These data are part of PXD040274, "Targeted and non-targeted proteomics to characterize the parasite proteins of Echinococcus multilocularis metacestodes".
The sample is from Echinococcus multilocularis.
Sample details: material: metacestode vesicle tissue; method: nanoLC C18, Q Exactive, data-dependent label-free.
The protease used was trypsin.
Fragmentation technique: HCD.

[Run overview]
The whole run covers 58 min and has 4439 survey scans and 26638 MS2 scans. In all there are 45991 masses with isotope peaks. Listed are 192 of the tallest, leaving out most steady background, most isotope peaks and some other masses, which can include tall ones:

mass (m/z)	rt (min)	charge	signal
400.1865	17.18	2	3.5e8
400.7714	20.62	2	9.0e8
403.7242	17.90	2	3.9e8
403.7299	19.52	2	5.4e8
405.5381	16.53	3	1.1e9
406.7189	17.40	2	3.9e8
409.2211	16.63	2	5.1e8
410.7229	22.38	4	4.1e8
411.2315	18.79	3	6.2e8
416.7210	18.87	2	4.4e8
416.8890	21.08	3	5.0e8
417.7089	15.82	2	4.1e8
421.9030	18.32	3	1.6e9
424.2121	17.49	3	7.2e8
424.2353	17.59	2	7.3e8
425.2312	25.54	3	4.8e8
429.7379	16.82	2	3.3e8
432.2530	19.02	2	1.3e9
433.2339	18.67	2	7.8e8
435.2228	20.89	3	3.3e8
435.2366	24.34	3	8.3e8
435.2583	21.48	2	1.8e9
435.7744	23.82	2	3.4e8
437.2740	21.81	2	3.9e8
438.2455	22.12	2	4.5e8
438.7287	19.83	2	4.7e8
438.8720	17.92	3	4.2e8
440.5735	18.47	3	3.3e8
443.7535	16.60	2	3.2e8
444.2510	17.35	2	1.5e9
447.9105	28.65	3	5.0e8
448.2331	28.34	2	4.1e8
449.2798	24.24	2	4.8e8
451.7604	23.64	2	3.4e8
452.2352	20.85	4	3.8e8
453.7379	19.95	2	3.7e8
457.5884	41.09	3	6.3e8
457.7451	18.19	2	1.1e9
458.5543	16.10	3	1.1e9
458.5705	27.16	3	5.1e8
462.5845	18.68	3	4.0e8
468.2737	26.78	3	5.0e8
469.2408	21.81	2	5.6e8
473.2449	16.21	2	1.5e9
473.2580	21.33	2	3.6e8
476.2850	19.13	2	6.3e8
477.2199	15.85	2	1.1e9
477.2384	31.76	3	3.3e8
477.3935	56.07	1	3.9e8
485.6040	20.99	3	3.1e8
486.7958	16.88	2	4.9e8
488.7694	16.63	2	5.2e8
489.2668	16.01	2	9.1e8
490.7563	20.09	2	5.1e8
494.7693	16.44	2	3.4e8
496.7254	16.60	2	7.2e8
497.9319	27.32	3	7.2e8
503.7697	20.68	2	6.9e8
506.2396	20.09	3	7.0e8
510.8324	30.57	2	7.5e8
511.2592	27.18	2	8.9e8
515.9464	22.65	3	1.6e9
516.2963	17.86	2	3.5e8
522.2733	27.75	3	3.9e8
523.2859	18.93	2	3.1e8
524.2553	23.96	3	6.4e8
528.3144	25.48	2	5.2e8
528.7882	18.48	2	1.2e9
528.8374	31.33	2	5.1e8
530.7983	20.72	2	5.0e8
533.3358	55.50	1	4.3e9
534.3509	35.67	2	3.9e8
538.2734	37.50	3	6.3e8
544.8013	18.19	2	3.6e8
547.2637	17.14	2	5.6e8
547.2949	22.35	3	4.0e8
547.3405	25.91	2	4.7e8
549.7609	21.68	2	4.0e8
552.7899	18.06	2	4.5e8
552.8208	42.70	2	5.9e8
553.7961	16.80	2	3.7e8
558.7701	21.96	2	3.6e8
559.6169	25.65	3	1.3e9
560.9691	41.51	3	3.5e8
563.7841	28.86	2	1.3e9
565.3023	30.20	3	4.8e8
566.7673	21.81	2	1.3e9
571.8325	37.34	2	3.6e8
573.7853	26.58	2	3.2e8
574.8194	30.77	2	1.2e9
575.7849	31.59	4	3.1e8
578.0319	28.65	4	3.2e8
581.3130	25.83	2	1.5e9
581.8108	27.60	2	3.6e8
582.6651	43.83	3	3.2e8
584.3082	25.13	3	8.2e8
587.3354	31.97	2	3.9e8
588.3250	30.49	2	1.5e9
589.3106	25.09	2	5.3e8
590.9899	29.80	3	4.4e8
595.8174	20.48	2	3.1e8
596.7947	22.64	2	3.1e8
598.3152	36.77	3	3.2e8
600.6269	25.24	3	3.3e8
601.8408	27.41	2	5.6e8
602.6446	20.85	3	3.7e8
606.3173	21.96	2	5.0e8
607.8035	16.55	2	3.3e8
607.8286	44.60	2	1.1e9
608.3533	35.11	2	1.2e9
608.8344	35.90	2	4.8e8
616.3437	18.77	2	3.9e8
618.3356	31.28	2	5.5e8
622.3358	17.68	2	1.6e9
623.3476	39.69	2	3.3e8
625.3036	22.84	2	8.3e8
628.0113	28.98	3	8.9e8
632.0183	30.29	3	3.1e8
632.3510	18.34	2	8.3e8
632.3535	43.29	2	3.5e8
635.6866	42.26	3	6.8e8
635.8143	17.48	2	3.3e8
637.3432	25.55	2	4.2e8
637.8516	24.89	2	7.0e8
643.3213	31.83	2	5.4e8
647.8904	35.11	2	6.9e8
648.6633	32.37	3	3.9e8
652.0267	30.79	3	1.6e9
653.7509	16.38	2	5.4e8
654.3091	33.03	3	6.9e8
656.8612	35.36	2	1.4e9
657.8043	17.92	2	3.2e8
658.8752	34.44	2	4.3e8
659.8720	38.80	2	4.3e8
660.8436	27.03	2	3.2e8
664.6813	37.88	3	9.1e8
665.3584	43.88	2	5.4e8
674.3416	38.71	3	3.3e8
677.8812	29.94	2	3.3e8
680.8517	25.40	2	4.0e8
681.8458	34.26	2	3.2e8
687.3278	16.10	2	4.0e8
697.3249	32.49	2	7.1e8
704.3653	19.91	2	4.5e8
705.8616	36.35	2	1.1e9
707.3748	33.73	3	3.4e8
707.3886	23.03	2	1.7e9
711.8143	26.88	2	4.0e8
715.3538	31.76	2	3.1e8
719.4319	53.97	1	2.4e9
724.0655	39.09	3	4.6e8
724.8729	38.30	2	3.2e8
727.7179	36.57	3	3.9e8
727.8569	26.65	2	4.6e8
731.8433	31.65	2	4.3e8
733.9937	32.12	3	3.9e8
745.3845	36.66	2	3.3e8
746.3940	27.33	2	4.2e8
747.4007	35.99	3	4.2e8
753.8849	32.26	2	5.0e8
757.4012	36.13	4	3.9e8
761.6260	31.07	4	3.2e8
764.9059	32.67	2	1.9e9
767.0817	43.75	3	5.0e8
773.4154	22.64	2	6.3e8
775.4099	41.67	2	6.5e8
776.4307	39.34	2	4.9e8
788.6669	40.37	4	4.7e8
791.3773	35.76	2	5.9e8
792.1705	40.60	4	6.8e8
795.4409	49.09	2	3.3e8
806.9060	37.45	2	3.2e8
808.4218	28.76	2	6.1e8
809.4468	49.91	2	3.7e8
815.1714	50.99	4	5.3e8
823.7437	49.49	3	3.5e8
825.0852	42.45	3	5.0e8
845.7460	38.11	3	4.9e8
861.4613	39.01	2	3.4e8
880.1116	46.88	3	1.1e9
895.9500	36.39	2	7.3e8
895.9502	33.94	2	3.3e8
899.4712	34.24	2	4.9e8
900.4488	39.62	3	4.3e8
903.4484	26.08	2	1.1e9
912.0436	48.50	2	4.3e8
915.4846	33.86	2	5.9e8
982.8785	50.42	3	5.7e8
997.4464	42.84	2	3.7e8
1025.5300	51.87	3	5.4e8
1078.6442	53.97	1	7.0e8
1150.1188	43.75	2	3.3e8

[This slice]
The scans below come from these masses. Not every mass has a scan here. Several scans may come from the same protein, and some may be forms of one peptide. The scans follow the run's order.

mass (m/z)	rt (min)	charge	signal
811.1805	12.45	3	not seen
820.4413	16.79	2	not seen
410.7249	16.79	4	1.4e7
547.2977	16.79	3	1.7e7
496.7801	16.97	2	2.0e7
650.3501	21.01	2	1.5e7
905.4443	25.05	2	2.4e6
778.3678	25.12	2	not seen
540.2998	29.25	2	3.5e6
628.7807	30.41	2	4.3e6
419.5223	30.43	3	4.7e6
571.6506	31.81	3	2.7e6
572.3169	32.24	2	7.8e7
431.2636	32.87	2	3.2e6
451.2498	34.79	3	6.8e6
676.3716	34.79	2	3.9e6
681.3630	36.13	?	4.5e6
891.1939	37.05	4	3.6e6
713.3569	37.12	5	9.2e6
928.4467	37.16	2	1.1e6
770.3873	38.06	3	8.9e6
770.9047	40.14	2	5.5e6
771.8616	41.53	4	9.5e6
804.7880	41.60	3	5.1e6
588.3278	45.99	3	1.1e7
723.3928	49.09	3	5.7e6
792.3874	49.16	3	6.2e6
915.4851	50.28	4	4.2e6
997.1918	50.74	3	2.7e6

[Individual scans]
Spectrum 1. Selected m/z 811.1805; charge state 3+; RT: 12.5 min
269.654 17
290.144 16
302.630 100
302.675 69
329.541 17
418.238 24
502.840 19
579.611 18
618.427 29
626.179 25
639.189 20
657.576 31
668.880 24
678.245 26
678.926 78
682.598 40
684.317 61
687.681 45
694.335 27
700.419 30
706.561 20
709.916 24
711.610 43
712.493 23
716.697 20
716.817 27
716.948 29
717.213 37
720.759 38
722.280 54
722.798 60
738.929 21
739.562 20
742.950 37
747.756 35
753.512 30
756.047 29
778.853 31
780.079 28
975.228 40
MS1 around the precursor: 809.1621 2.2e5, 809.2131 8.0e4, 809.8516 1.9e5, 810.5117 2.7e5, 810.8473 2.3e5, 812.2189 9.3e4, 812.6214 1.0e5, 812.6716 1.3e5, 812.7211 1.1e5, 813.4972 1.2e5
Labelled peaks: none
Candidates, best first: not identified

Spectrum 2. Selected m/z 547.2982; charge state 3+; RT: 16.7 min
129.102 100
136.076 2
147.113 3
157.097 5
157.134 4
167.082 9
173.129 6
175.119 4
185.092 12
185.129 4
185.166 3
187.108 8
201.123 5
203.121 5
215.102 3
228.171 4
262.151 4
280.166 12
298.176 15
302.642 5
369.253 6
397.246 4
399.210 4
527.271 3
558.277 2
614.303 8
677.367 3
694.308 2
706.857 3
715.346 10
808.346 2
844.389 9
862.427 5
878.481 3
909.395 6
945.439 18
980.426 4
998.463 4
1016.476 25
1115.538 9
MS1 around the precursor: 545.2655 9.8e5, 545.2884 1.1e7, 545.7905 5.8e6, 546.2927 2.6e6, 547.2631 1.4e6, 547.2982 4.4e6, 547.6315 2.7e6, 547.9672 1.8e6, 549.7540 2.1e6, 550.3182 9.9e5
Labelled peaks: 175.119 [y(1)]; 228.171 [b(2)]; 262.151 [y(2)]; 280.166 [PSL-H2O internal]; 298.176 [PSL internal]; 397.246 [PSLV internal]; 399.210 [y(3)]; 527.271 [y(4)]; 558.277 [y(10)^2]; 614.303 [y(5)]; 706.857 [y(13)^2]; 715.346 [y(6)]; 844.389 [y(7)]; 945.439 [y(8)]; 998.463 [y(9)-H2O]; 1016.476 [y(9)]; 1115.538 [y(10)]
Candidates, best first:
1) VKPSLVATETSQHSR	99%
Source protein: Uncharacterized protein (EmuJ_000547800, A0A068Y4P3)

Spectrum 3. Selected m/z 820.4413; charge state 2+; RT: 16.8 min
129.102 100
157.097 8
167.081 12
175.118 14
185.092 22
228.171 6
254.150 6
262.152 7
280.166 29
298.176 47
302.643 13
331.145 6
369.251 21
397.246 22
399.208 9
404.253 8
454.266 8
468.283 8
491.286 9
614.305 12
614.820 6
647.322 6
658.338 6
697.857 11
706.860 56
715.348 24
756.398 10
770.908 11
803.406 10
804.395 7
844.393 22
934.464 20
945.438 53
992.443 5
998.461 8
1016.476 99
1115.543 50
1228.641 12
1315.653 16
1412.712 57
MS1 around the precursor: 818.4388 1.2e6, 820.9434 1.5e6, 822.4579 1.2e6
The same neutral mass as scan 2, in a different charge state and at about the same time. The peaks in common include scan 2's y(3), y(5), y(6), y(7), y(8), y(9), y(10) and y(13)^2.
Labelled peaks: 157.097 [PS-CO internal]; 167.081 [PS-H2O internal]; 175.118 [y(1)]; 185.092 [PS internal]; 228.171 [b(2)]; 262.152 [y(2)]; 280.166 [PSL-H2O internal]; 298.176 [PSL internal]; 397.246 [PSLV internal]; 399.208 [y(3)]; 454.266 [b(9)-H2O^2]; 468.283 [PSLVA internal]; 614.305 [y(5)]; 614.820 [y(11)^2]; 658.338 [y(12)^2]; 697.857 [y(13)-H2O^2]; 706.860 [y(13)^2]; 715.348 [y(6)]; 770.908 [y(14)^2]; 844.393 [y(7)]; 945.438 [y(8)]; 998.461 [y(9)-H2O]; 1016.476 [y(9)]; 1115.543 [y(10)]; 1228.641 [y(11)]; 1315.653 [y(12)]; 1412.712 [y(13)]
Candidates, best first:
1) VKPSLVATETSQHSR	99%
Source protein: Uncharacterized protein (EmuJ_000547800, A0A068Y4P3)

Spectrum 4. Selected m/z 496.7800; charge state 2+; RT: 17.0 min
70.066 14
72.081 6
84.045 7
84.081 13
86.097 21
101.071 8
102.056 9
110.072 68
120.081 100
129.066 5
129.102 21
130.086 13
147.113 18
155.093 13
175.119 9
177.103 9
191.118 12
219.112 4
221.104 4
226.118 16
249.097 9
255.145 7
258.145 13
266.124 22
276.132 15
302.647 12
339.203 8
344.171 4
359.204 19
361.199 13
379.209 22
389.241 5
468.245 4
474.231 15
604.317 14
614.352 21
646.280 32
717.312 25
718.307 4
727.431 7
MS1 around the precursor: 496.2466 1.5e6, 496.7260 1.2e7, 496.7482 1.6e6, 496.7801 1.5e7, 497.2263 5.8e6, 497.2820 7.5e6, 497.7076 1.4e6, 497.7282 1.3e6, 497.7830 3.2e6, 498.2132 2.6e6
Labelled peaks: 70.066 [imm. P]; 84.045 [imm. E-H2O]; 84.081 [imm. K-NH3]; 86.097 [imm. L/I]; 101.071 [imm. Q]; 102.056 [imm. E]; 110.072 [imm. H]; 129.102 [y(1)-H2O]; 130.086 [y(1)-NH3]; 147.113 [y(1)]; 226.118 [PQ internal]; 249.097 [b(2)-NH3]; 258.145 [y(2)-H2O]; 266.124 [b(2)]; 339.203 [QIP internal]; 359.204 [b(6)^2]; 361.199 [b(3)-H2O]; 379.209 [b(3)]; 389.241 [y(3)]; 468.245 [PQIE internal]; 604.317 [b(5)]; 614.352 [y(5)]; 727.431 [y(6)]
Candidates, best first:
1) HQIPQIEK	99%
Source protein: Uncharacterized protein (EmuJ_000547800, A0A068Y4P3)
Likely also present: AGFAGDDSPR, 2+, precursor 496.73. Ions: 129.066 [b(2)]; 175.119 [y(1)]; 276.132 [b(3)]; 474.231 [y(4)]; 646.280 [y(6)]; 717.312 [y(7)]

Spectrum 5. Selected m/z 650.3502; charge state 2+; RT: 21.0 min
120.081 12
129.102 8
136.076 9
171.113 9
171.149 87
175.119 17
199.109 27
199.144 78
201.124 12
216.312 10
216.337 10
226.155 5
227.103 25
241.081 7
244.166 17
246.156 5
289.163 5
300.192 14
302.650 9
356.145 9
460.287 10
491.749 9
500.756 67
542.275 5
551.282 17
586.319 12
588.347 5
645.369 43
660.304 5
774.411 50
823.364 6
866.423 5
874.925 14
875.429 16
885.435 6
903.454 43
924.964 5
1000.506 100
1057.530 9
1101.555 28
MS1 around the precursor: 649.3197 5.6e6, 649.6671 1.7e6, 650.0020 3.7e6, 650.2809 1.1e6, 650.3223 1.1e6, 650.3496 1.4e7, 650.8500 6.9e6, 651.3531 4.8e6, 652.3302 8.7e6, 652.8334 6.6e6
Labelled peaks: 171.113 [TP-CO internal]; 171.149 [a(2)]; 175.119 [y(1)]; 199.109 [TP internal]; 199.144 [b(2)]; 201.124 [VT internal]; 227.103 [PE internal]; 246.156 [y(2)]; 300.192 [b(3)]; 356.145 [PEE internal]; 460.287 [y(4)]; 491.749 [y(9)-H2O^2]; 500.756 [y(9)^2]; 542.275 [y(10)-H2O^2]; 551.282 [y(10)^2]; 588.347 [y(5)]; 645.369 [y(6)]; 774.411 [y(7)]; 885.435 [y(8)-H2O]; 903.454 [y(8)]; 1000.506 [y(9)]; 1101.555 [y(10)]
Candidates, best first:
1) VVTPEEGQTLAR	99%
Source protein: Ras protein m ras (EmuJ_000952100, A0A068YB98)

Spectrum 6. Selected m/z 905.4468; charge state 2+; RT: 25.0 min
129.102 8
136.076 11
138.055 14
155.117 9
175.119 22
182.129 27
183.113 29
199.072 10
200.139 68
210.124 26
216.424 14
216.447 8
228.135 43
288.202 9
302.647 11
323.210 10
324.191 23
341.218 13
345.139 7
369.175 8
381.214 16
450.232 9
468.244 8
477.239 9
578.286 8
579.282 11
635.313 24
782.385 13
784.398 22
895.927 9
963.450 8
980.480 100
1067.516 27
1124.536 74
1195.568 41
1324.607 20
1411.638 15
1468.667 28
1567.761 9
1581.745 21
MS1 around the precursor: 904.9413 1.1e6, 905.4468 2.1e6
Labelled peaks: 175.119 [y(1)]; 200.139 [a(2)]; 210.124 [b(2)-H2O]; 228.135 [b(2)]; 323.210 [b(3)-H2O]; 324.191 [b(3)-NH3]; 341.218 [b(3)]; 345.139 [GSEA internal]; 381.214 [b(4)-NH3]; 468.244 [b(5)-NH3]; 477.239 [y(4)]; 578.286 [y(5)]; 635.313 [y(6)]; 782.385 [y(7)]; 895.927 [precursor-H2O^2]; 963.450 [y(9)-NH3]; 980.480 [y(9)]; 1067.516 [y(10)]; 1124.536 [y(11)]; 1195.568 [y(12)]; 1324.607 [y(13)]; 1411.638 [y(14)]; 1468.667 [y(15)]; 1581.745 [y(16)]
Candidates, best first:
1) QVLGSEAGSPTFGTSSQR at M+1	99%
Source protein: Coiled coil domain containing protein 149 (EmuJ_000101900, A0A087VYG9)

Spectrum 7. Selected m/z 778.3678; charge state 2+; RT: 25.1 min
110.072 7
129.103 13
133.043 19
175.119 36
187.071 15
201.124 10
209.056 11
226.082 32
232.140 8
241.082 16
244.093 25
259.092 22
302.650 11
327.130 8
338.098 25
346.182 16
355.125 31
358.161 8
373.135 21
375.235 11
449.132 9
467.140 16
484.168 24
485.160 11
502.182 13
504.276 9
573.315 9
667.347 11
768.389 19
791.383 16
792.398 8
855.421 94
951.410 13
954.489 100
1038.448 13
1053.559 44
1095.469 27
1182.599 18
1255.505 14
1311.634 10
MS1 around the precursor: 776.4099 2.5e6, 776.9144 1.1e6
Labelled peaks: 175.119 [y(1)]; 201.124 [TV internal]; 226.082 [b(2)-H2O]; 241.082 [EE-H2O internal]; 244.093 [b(2)]; 259.092 [EE internal]; 355.125 [b(3)-H2O]; 358.161 [EEV internal]; 373.135 [b(3)]; 375.235 [y(3)]; 484.168 [b(4)-H2O]; 502.182 [b(4)]; 504.276 [y(4)]; 667.347 [y(5)]; 768.389 [y(6)]; 855.421 [y(7)]; 954.489 [y(8)]; 1053.559 [y(9)]; 1182.599 [y(10)]; 1311.634 [y(11)]
Candidates, best first:
1) ENEEVVSTYETVR at M+1	99%
Source protein: Uncharacterized protein (EmuJ_000547800, A0A068Y4P3)

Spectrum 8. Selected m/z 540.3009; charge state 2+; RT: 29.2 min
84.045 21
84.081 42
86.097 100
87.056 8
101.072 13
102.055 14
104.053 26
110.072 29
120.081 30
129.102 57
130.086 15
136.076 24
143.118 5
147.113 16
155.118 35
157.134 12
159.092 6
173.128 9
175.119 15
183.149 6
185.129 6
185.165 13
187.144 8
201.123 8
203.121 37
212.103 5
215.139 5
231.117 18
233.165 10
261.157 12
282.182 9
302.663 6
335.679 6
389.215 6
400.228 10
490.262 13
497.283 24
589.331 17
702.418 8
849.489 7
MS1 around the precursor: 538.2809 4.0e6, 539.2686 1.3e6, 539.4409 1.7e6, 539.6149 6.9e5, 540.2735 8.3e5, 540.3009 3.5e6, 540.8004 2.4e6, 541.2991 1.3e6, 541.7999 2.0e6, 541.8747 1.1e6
Labelled peaks: 84.081 [imm. K-NH3]; 86.097 [imm. L/I]; 87.056 [imm. N]; 104.053 [imm. M]; 120.081 [imm. F]; 129.102 [y(1)-H2O]; 130.086 [y(1)-NH3]; 147.113 [y(1)]; 173.128 [VT-CO internal]; 201.123 [VT internal]; 203.121 [a(2)]; 231.117 [b(2)]; 261.157 [y(2)]; 389.215 [y(4)]; 490.262 [y(5)]; 589.331 [y(6)]; 702.418 [y(7)]; 849.489 [y(8)]
Candidates, best first:
1) VMFIVTGANK	99%
Source protein: 6-phosphogluconolactonase (EmuJ_000445200, A0A068Y4K6)

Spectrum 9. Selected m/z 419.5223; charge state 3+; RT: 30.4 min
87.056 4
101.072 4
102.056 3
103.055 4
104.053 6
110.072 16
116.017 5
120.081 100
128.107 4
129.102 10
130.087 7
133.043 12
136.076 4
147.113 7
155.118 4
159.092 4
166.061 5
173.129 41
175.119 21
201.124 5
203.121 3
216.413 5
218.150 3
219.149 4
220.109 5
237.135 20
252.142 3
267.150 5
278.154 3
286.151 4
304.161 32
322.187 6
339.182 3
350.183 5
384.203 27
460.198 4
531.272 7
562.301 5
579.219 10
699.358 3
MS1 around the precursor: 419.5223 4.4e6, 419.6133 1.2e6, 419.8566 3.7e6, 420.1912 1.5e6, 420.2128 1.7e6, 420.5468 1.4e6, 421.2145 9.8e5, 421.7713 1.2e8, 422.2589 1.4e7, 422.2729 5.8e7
Labelled peaks: 102.056 [imm. E]; 110.072 [imm. H]; 120.081 [imm. F]; 133.043 [imm. C(cam)]; 175.119 [y(1)]; 237.135 [b(2)]; 286.151 [y(2)-H2O]; 304.161 [y(2)]; 384.203 [b(3)]; 531.272 [b(4)]; 579.219 [y(4)]
Candidates, best first:
1) VHFFFC[Carbamidomethyl]DER	99%
Source protein: 6-phosphogluconolactonase (EmuJ_000445200, A0A068Y4K6)

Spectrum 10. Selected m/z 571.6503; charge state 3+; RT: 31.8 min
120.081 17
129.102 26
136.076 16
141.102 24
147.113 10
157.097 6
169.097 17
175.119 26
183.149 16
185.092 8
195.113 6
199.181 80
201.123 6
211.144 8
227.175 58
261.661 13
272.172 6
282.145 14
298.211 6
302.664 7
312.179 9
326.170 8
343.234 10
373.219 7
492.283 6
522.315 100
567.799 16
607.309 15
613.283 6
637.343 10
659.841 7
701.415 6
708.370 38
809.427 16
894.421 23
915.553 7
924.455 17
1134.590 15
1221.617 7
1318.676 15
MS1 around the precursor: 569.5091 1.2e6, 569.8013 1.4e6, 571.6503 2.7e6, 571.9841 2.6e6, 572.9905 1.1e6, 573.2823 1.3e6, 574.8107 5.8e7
Labelled peaks: 141.102 [AP-CO internal]; 157.097 [PS-CO internal]; 169.097 [AP internal]; 175.119 [y(1)]; 183.149 [PI-CO internal]; 185.092 [PS internal]; 195.113 [PP internal]; 199.181 [a(2)]; 211.144 [PI internal]; 227.175 [b(2)]; 261.661 [y(4)^2]; 282.145 [PPS internal]; 298.211 [b(3)]; 312.179 [y(2)]; 326.170 [PID internal]; 492.283 [PPSPI internal]; 522.315 [y(4)]; 567.799 [y(10)^2]; 607.309 [PPSPID internal]; 613.283 [PIDTAD internal]; 637.343 [y(5)]; 659.841 [y(12)^2]; 809.427 [y(7)]; 924.455 [y(8)]; 1134.590 [y(10)]; 1221.617 [y(11)]; 1318.676 [y(12)]
Candidates, best first:
1) LLAPPSPIDTADPIHR	99%
Source protein: Tetratricopeptide repeat protein 15 (EmuJ_000154150, A0A087VZV1)

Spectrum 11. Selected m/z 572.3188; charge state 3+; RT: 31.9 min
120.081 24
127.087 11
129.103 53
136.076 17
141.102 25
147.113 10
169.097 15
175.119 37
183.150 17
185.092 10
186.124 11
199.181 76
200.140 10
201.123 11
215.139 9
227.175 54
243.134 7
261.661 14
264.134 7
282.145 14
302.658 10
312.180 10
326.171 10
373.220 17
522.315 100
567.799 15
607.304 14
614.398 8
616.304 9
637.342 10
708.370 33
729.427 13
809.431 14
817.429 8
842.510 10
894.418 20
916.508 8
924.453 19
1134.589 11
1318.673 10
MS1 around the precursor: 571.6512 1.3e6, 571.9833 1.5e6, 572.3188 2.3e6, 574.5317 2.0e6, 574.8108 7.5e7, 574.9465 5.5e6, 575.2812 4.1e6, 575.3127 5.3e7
Labelled peaks: 141.102 [AP-CO internal]; 169.097 [AP internal]; 175.119 [y(1)]; 185.092 [PS internal]; 199.181 [a(2)]; 227.175 [b(2)]; 261.661 [y(4)^2]; 264.134 [PPS-H2O internal]; 282.145 [PPS internal]; 312.180 [y(2)]; 326.171 [PID internal]; 522.315 [y(4)]; 567.799 [y(10)^2]; 607.304 [PPSPID internal]; 637.342 [y(5)]; 809.431 [y(7)]; 924.453 [y(8)]; 1134.589 [y(10)]; 1318.673 [y(12)]
Candidates, best first:
1) LLAPPSPIDTADPIHR at M+2	99%
Source protein: Tetratricopeptide repeat protein 15 (EmuJ_000154150, A0A087VZV1)

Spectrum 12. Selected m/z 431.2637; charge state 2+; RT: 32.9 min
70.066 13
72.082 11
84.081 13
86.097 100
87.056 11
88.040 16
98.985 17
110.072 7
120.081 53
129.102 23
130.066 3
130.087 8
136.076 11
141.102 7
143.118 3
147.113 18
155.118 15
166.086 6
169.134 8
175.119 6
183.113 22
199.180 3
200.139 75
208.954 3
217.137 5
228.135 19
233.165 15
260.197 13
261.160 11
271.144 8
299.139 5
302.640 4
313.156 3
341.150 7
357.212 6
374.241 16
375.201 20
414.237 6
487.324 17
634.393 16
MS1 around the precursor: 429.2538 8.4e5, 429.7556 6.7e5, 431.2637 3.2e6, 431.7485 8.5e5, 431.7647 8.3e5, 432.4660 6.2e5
Labelled peaks: 84.081 [imm. K-NH3]; 86.097 [imm. L/I]; 87.056 [a(1)]; 120.081 [imm. F]; 129.102 [y(1)-H2O]; 130.087 [y(1)-NH3]; 147.113 [y(1)]; 200.139 [a(2)]; 228.135 [b(2)]; 233.165 [LF-CO internal]; 260.197 [y(2)]; 261.160 [LF internal]; 357.212 [y(3)-NH3]; 374.241 [y(3)]; 375.201 [b(3)]; 487.324 [y(4)]; 634.393 [y(5)]
Candidates, best first:
1) NLFINLK	99%
Source protein: Coiled coil domain containing protein 149 (EmuJ_000101900, A0A087VYG9)

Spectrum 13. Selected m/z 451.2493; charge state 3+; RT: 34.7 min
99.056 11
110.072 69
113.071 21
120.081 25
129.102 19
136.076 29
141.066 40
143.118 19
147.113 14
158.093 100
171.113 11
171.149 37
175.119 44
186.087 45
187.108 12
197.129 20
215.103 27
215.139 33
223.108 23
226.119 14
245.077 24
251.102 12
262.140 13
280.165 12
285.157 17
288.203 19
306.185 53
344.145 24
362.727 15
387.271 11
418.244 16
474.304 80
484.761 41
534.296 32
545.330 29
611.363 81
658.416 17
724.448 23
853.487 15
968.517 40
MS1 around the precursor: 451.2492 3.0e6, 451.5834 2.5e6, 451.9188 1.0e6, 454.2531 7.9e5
Labelled peaks: 110.072 [imm. H]; 143.118 [AV-CO internal]; 158.093 [a(2)]; 171.113 [AV internal]; 175.119 [y(1)]; 186.087 [b(2)]; 187.108 [SV internal]; 215.103 [VD internal]; 245.077 [DE internal]; 285.157 [b(3)]; 288.203 [y(2)]; 306.185 [y(5)^2]; 344.145 [VDE internal]; 362.727 [y(6)^2]; 387.271 [y(3)]; 418.244 [y(7)-H2O^2]; 474.304 [y(4)]; 484.761 [y(8)^2]; 534.296 [y(9)^2]; 611.363 [y(5)]; 724.448 [y(6)]; 853.487 [y(7)]; 968.517 [y(8)]
Candidates, best first:
1) NAVVDEIHSVLR	99%
Source protein: 6-phosphogluconolactonase (EmuJ_000445200, A0A068Y4K6)

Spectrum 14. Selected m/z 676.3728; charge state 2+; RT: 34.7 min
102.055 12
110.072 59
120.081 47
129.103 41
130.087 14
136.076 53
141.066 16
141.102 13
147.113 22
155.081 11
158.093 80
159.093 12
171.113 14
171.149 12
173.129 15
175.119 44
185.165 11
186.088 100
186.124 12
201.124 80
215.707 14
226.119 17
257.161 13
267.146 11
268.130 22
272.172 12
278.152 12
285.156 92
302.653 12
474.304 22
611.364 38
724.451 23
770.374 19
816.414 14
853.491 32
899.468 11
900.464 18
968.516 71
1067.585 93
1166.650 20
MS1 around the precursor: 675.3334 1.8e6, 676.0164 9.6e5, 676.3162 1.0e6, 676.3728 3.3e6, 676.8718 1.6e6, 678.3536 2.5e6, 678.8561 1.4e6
Same neutral mass as scan 13, at another charge and at about the same time. The peaks in common include that scan's b(2), b(3), y(1), y(4), y(5), y(6), y(7) and y(8).
Labelled peaks: 102.055 [imm. E]; 110.072 [imm. H]; 158.093 [a(2)]; 171.113 [AV internal]; 175.119 [y(1)]; 186.088 [b(2)]; 257.161 [a(3)]; 267.146 [b(3)-H2O]; 268.130 [b(3)-NH3]; 285.156 [b(3)]; 474.304 [y(4)]; 611.364 [y(5)]; 724.451 [y(6)]; 853.491 [y(7)]; 968.516 [y(8)]; 1067.585 [y(9)]; 1166.650 [y(10)]
Candidates, best first:
1) NAVVDEIHSVLR	99%
Source protein: 6-phosphogluconolactonase (EmuJ_000445200, A0A068Y4K6)

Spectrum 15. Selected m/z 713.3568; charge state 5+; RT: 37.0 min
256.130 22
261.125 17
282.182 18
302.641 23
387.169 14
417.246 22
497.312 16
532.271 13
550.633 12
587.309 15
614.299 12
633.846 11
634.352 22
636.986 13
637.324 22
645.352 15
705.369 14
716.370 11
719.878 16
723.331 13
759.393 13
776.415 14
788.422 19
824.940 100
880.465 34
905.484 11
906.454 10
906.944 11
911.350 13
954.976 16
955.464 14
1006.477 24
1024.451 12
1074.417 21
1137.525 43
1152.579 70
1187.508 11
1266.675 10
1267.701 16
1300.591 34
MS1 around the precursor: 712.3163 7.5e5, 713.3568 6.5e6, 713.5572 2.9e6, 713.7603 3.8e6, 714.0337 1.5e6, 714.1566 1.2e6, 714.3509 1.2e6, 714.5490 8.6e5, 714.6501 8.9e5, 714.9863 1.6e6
Labelled peaks: 256.130 [PAS internal]; 261.125 [YP internal]; 282.182 [PLA internal]; 387.169 [PASM internal]; 417.246 [y(5)]; 532.271 [y(6)]; 614.299 [PASMVQ internal]; 645.352 [y(7)]; 719.878 [y(14)^2]; 723.331 [b(6)]; 776.415 [y(15)^2]; 824.940 [y(16)^2]; 880.465 [y(17)-NH3^2]; 1006.477 [b(9)]; 1137.525 [b(10)]; 1152.579 [y(11)]; 1300.591 [b(11)]
Candidates, best first:
1) IIEDDHPSVMYPASMVQPLASKPSWHLDGAAAK at M+1	90%
Source protein: 6-phosphogluconolactonase (EmuJ_000445200, A0A068Y4K6)

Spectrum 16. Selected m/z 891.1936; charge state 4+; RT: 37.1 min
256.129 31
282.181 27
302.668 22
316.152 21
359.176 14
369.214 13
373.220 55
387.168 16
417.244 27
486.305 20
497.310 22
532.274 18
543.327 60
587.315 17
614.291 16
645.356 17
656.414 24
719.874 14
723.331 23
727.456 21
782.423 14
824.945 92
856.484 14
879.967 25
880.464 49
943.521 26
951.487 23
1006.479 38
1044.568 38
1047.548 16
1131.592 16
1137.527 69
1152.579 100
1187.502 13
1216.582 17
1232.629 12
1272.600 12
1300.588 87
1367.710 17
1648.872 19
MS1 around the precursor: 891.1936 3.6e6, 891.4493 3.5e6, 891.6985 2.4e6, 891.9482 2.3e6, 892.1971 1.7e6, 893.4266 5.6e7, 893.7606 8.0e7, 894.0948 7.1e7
Labelled peaks: 256.129 [PAS internal]; 282.181 [PLA internal]; 359.176 [MVQ internal]; 369.214 [PLAS internal]; 387.168 [PASM internal]; 417.244 [y(5)]; 497.310 [PLASK internal]; 532.274 [y(6)]; 645.356 [y(7)]; 719.874 [y(14)^2]; 723.331 [b(6)]; 782.423 [y(8)]; 824.945 [y(16)^2]; 879.967 [y(17)-H2O^2]; 880.464 [y(17)-NH3^2]; 1006.479 [b(9)]; 1047.548 [y(20)^2]; 1131.592 [y(22)^2]; 1137.527 [b(10)]; 1152.579 [y(11)]; 1272.600 [a(11)]; 1300.588 [b(11)]; 1367.710 [y(13)]; 1648.872 [y(16)]
Candidates, best first:
1) IIEDDHPSVMYPASMVQPLASKPSWHLDGAAAK	90%
Source protein: 6-phosphogluconolactonase (EmuJ_000445200, A0A068Y4K6)

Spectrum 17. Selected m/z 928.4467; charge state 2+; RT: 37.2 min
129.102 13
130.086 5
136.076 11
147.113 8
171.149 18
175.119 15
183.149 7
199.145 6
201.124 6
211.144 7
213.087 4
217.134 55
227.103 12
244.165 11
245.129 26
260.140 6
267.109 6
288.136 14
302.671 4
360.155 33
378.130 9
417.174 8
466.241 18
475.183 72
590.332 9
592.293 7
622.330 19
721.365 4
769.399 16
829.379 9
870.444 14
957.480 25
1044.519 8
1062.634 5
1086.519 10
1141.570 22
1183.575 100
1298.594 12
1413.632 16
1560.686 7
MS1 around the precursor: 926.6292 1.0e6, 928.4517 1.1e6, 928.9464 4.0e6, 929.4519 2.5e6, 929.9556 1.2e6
Labelled peaks: 136.076 [imm. Y]; 171.149 [a(2)]; 175.119 [y(1)]; 199.145 [b(2)]; 213.087 [DP internal]; 217.134 [PF-CO internal]; 227.103 [PE internal]; 245.129 [PF internal]; 360.155 [PFD internal]; 378.130 [FDD internal]; 466.241 [y(3)]; 475.183 [PFDD internal]; 592.293 [y(10)^2]; 622.330 [y(5)]; 769.399 [y(6)]; 829.379 [y(14)^2]; 870.444 [y(7)]; 957.480 [y(8)]; 1086.519 [y(9)]; 1183.575 [y(10)]; 1298.594 [y(11)]; 1413.632 [y(12)]; 1560.686 [y(13)]
Candidates, best first:
1) VVPFDDPESTFGVYQR	99%
Source protein: 6-phosphogluconolactonase (EmuJ_000445200, A0A068Y4K6)

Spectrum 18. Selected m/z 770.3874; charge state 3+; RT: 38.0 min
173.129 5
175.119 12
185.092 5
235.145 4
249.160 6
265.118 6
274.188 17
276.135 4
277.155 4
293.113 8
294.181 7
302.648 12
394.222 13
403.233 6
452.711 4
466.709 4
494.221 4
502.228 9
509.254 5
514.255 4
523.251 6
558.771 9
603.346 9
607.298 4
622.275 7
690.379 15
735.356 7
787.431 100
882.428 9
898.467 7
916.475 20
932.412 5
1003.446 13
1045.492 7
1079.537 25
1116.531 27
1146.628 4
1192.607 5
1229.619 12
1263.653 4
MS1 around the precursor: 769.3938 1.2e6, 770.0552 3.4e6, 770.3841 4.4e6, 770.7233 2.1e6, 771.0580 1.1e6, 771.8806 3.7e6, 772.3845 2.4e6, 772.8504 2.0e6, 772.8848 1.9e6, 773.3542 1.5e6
Labelled peaks: 175.119 [y(1)]; 185.092 [PS internal]; 249.160 [LY-CO internal]; 265.118 [YE-CO internal]; 274.188 [y(2)]; 276.135 [QF internal]; 277.155 [LY internal]; 293.113 [YE internal]; 394.222 [y(7)^2]; 403.233 [y(3)]; 494.221 [PMGHA internal]; 514.255 [PSSLE internal]; 523.251 [b(9)^2]; 558.771 [b(10)^2]; 603.346 [y(5)]; 607.298 [b(6)]; 622.275 [PMGHAQ internal]; 690.379 [y(6)]; 735.356 [b(7)]; 787.431 [y(7)]; 882.428 [b(8)]; 898.467 [y(8)-H2O]; 916.475 [y(8)]; 1045.492 [b(9)]; 1079.537 [y(9)]; 1116.531 [b(10)]; 1229.619 [b(11)]; 1263.653 [y(11)]
Candidates, best first:
1) LPMGHAQFYALYEPSSLEVR at M+1	99%
Source protein: Uncharacterized protein (EmuJ_000547800, A0A068Y4P3)

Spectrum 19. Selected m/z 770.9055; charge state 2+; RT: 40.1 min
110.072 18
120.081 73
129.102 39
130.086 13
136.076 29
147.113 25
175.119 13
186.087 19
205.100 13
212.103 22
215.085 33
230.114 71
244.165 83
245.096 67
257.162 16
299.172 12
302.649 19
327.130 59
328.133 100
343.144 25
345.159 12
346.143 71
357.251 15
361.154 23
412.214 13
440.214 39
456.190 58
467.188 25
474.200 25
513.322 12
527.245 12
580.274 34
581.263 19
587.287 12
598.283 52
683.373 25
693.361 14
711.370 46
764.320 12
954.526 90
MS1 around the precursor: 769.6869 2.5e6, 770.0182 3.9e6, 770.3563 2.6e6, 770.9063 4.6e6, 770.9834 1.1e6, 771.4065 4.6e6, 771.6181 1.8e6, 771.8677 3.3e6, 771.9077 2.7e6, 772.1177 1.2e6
Labelled peaks: 129.102 [y(1)-H2O]; 130.086 [y(1)-NH3]; 147.113 [y(1)]; 212.103 [PN internal]; 230.114 [TQ internal]; 244.165 [y(2)]; 245.096 [b(2)]; 327.130 [PND internal]; 328.133 [b(3)-H2O]; 343.144 [MTQ-H2O internal]; 346.143 [b(3)]; 357.251 [y(3)]; 361.154 [MTQ internal]; 440.214 [IPND internal]; 456.190 [b(4)-H2O]; 474.200 [b(4)]; 527.245 [PNDIS internal]; 587.287 [b(5)]; 598.283 [PNDISA internal]; 954.526 [y(9)]
Candidates, best first:
1) [Acetyl]-AMTQIPNDISAIPK	99%
Source protein: Ras protein m ras (EmuJ_000952100, A0A068YB98)

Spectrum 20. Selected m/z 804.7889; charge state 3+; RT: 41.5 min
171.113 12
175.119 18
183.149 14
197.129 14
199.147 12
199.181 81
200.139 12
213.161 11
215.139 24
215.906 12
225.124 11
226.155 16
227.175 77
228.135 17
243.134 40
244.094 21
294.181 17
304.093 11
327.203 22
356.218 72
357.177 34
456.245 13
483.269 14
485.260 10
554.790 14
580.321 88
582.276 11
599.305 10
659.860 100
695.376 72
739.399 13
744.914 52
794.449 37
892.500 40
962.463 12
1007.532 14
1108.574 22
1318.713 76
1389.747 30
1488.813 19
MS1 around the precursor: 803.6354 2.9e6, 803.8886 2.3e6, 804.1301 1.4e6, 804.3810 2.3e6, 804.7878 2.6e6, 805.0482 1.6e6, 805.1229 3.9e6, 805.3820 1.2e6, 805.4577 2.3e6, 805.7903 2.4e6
Labelled peaks: 171.113 [VA internal]; 175.119 [y(1)]; 197.129 [IT-H2O internal]; 199.181 [a(2)]; 200.139 [NL-CO internal]; 213.161 [LV internal]; 215.139 [IT internal]; 225.124 [LE-H2O internal]; 226.155 [PK internal]; 227.175 [b(2)]; 228.135 [NL internal]; 243.134 [LE internal]; 244.094 [EN internal]; 327.203 [NLV internal]; 356.218 [b(3)]; 357.177 [IEN internal]; 456.245 [ENLV internal]; 483.269 [y(4)]; 485.260 [LEIE internal]; 554.790 [y(10)^2]; 580.321 [y(5)]; 659.860 [y(12)^2]; 695.376 [y(13)^2]; 744.914 [y(14)^2]; 794.449 [y(15)^2]; 892.500 [y(8)]; 1007.532 [y(9)]; 1108.574 [y(10)]; 1318.713 [y(12)]; 1389.747 [y(13)]; 1488.813 [y(14)]
Candidates, best first:
1) LLEIENLVVAPITDSPKPPPNR	99%
Source protein: 6-phosphogluconolactonase (EmuJ_000445200, A0A068Y4K6)

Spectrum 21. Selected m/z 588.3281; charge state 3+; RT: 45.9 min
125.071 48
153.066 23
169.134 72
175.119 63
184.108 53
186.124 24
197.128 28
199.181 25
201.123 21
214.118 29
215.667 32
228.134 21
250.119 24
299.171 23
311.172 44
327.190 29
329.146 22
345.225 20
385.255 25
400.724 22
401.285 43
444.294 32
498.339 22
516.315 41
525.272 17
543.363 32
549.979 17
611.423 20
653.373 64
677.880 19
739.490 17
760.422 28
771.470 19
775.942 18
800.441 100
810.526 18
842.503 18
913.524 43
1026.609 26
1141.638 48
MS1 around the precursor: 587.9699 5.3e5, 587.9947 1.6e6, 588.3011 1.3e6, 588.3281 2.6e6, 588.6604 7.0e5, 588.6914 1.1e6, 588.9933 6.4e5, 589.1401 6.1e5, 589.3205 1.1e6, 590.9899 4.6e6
Labelled peaks: 169.134 [PV-CO internal]; 175.119 [y(1)]; 184.108 [a(2)]; 186.124 [VN-CO internal]; 197.128 [PV internal]; 214.118 [VN internal]; 311.172 [PVN internal]; 327.190 [y(5)^2]; 329.146 [NVD internal]; 400.724 [y(6)^2]; 401.285 [y(3)]; 516.315 [y(4)]; 549.979 [y(14)^3]; 653.373 [y(5)]; 677.880 [y(11)^2]; 775.942 [y(13)^2]; 800.441 [y(6)]; 913.524 [y(7)]; 1026.609 [y(8)]; 1141.638 [y(9)]
Candidates, best first:
1) NPPVNVDLIFHDLIR at M+1	99%
Source protein: Ras protein m ras (EmuJ_000952100, A0A068YB98)

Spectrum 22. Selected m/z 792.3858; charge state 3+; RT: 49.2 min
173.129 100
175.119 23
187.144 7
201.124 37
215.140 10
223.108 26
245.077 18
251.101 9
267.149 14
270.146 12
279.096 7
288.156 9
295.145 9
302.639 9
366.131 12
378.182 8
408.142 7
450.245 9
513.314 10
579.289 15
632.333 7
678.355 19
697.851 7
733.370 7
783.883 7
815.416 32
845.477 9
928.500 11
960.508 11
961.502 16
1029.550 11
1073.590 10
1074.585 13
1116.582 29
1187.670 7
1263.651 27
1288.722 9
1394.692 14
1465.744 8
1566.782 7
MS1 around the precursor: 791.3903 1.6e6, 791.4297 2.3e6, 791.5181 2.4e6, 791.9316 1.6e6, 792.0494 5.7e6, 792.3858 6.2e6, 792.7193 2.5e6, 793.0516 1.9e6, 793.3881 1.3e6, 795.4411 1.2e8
Labelled peaks: 173.129 [a(2)]; 175.119 [y(1)]; 187.144 [LT-CO internal]; 201.124 [b(2)]; 215.140 [LT internal]; 245.077 [DE internal]; 270.146 [b(3)-H2O]; 279.096 [YD internal]; 288.156 [b(3)]; 366.131 [SYD internal]; 408.142 [YDE internal]; 450.245 [y(3)]; 579.289 [y(4)]; 632.333 [y(10)^2]; 678.355 [y(5)]; 697.851 [y(11)^2]; 733.370 [y(12)^2]; 783.883 [y(13)^2]; 815.416 [y(6)]; 928.500 [y(7)]; 1029.550 [y(8)]; 1116.582 [y(9)]; 1263.651 [y(10)]; 1394.692 [y(11)]; 1465.744 [y(12)]; 1566.782 [y(13)]
Candidates, best first:
1) SLSYDELTAMFSTLHVEFQR at M+1	99%
Source protein: Uncharacterized protein (EmuJ_000547800, A0A068Y4P3)

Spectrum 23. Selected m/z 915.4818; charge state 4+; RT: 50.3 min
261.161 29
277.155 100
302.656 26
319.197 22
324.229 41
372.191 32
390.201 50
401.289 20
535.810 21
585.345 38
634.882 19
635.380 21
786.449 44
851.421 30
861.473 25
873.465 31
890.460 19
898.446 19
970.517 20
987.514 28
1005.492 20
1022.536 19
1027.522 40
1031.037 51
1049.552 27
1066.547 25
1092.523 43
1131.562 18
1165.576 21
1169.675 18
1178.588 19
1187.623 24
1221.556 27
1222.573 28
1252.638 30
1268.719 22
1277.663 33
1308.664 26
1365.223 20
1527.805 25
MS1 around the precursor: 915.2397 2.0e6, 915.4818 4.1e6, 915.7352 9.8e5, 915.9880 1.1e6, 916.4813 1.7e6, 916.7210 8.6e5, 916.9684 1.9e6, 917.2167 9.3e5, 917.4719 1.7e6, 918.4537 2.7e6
Labelled peaks: 277.155 [b(2)]; 319.197 [y(3)]; 890.460 [y(9)]; 1005.492 [y(10)]; 1092.523 [y(11)]; 1221.556 [y(12)]
Candidates, best first:
1) LYVPAAFGRPLFIVVFAPSSGFVESDNGAESLATK at M+2	60%
Source protein: Uncharacterized protein (EmuJ_000547800, A0A068Y4P3), if the peptide is right

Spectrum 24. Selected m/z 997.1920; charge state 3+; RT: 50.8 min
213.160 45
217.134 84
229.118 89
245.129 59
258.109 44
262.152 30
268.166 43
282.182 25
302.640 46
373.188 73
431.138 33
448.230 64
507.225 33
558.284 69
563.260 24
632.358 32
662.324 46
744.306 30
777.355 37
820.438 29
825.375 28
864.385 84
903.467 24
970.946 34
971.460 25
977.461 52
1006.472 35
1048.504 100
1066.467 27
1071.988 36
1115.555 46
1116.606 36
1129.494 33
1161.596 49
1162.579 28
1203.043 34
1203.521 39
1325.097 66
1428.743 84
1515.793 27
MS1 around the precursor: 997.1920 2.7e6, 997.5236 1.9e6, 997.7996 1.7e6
Labelled peaks: 213.160 [b(2)]; 245.129 [y(2)-NH3]; 262.152 [y(2)]; 268.166 [PGL internal]; 282.182 [b(3)-H2O]; 373.188 [PFQ internal]; 448.230 [y(3)]; 563.260 [y(4)]; 662.324 [y(5)]; 777.355 [y(6)]; 864.385 [y(7)]; 977.461 [y(8)]; 1048.504 [y(9)]; 1161.596 [y(10)]; 1428.743 [y(13)]; 1515.793 [y(14)]
Candidates, best first:
1) IVSVGLSGGSMPFQISPGLIALSDVDWSR at M+1	90%
Source protein: 6-phosphogluconolactonase (EmuJ_000445200, A0A068Y4K6)

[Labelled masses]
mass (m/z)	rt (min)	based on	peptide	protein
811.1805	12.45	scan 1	unassigned	-
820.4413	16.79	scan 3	VKPSLVATETSQHSR	Uncharacterized protein (A0A068Y4P3)
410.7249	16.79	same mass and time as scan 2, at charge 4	VKPSLVATETSQHSR	Uncharacterized protein (A0A068Y4P3)
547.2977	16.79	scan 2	VKPSLVATETSQHSR	Uncharacterized protein (A0A068Y4P3)
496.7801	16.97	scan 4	HQIPQIEK	Uncharacterized protein (A0A068Y4P3)
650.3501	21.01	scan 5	VVTPEEGQTLAR	Ras protein m ras (A0A068YB98)
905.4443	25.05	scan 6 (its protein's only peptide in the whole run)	QVLGSEAGSPTFGTSSQR at M+1	Coiled coil domain containing protein 149 (A0A087VYG9) (rests on one peptide)
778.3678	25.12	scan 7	ENEEVVSTYETVR at M+1	Uncharacterized protein (A0A068Y4P3)
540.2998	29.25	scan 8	VMFIVTGANK	6-phosphogluconolactonase (A0A068Y4K6)
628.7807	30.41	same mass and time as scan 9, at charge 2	VHFFFC[Carbamidomethyl]DER	6-phosphogluconolactonase (A0A068Y4K6)
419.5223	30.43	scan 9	VHFFFC[Carbamidomethyl]DER	6-phosphogluconolactonase (A0A068Y4K6)
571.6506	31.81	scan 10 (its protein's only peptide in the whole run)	LLAPPSPIDTADPIHR	Tetratricopeptide repeat protein 15 (A0A087VZV1) (rests on one peptide)
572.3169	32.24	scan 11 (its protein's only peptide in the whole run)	LLAPPSPIDTADPIHR at M+2	Tetratricopeptide repeat protein 15 (A0A087VZV1) (rests on one peptide)
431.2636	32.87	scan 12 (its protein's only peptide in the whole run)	NLFINLK	Coiled coil domain containing protein 149 (A0A087VYG9) (rests on one peptide)
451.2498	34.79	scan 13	NAVVDEIHSVLR	6-phosphogluconolactonase (A0A068Y4K6)
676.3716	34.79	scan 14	NAVVDEIHSVLR	6-phosphogluconolactonase (A0A068Y4K6)
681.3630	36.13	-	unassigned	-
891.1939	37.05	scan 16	IIEDDHPSVMYPASMVQPLASKPSWHLDGAAAK	6-phosphogluconolactonase (A0A068Y4K6)
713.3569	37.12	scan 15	IIEDDHPSVMYPASMVQPLASKPSWHLDGAAAK at M+1	6-phosphogluconolactonase (A0A068Y4K6)
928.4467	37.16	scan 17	VVPFDDPESTFGVYQR	6-phosphogluconolactonase (A0A068Y4K6)
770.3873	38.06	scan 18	LPMGHAQFYALYEPSSLEVR at M+1	Uncharacterized protein (A0A068Y4P3)
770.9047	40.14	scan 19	[Acetyl]-AMTQIPNDISAIPK	Ras protein m ras (A0A068YB98)
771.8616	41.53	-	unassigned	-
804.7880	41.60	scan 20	LLEIENLVVAPITDSPKPPPNR	6-phosphogluconolactonase (A0A068Y4K6)
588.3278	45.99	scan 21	NPPVNVDLIFHDLIR at M+1	Ras protein m ras (A0A068YB98)
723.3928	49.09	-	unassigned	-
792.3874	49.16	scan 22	SLSYDELTAMFSTLHVEFQR at M+1	Uncharacterized protein (A0A068Y4P3)
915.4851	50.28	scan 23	LYVPAAFGRPLFIVVFAPSSGFVESDNGAESLATK at M+2 (uncertain)	Uncharacterized protein (A0A068Y4P3), if the peptide is right
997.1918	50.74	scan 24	IVSVGLSGGSMPFQISPGLIALSDVDWSR at M+1	6-phosphogluconolactonase (A0A068Y4K6)

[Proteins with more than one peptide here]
- Scans 2, 3, 4, 7, 18 and 22: 5 peptides of Uncharacterized protein (EmuJ_000547800, A0A068Y4P3). These scans cover residues 19-38, 61-68, 184-196, 203-222 and 226-240 of its 278 residues. Scan 23 may belong here too.
- Scans 5, 19 and 21: 3 peptides of Ras protein m ras (EmuJ_000952100, A0A068YB98). These scans cover residues 2-15, 137-148 and 161-175 of its 232 residues.
- Scans 6 and 12: 2 peptides of Coiled coil domain containing protein 149 (EmuJ_000101900, A0A087VYG9). These scans cover residues 63-87 of its 251 residues.
- Scans 8, 9, 13, 14, 15, 16, 17, 20 and 24: 7 peptides of 6-phosphogluconolactonase (EmuJ_000445200, A0A068Y4K6). These scans cover residues 15-26, 34-87, 155-176, 190-199 and 206-238 of its 244 residues.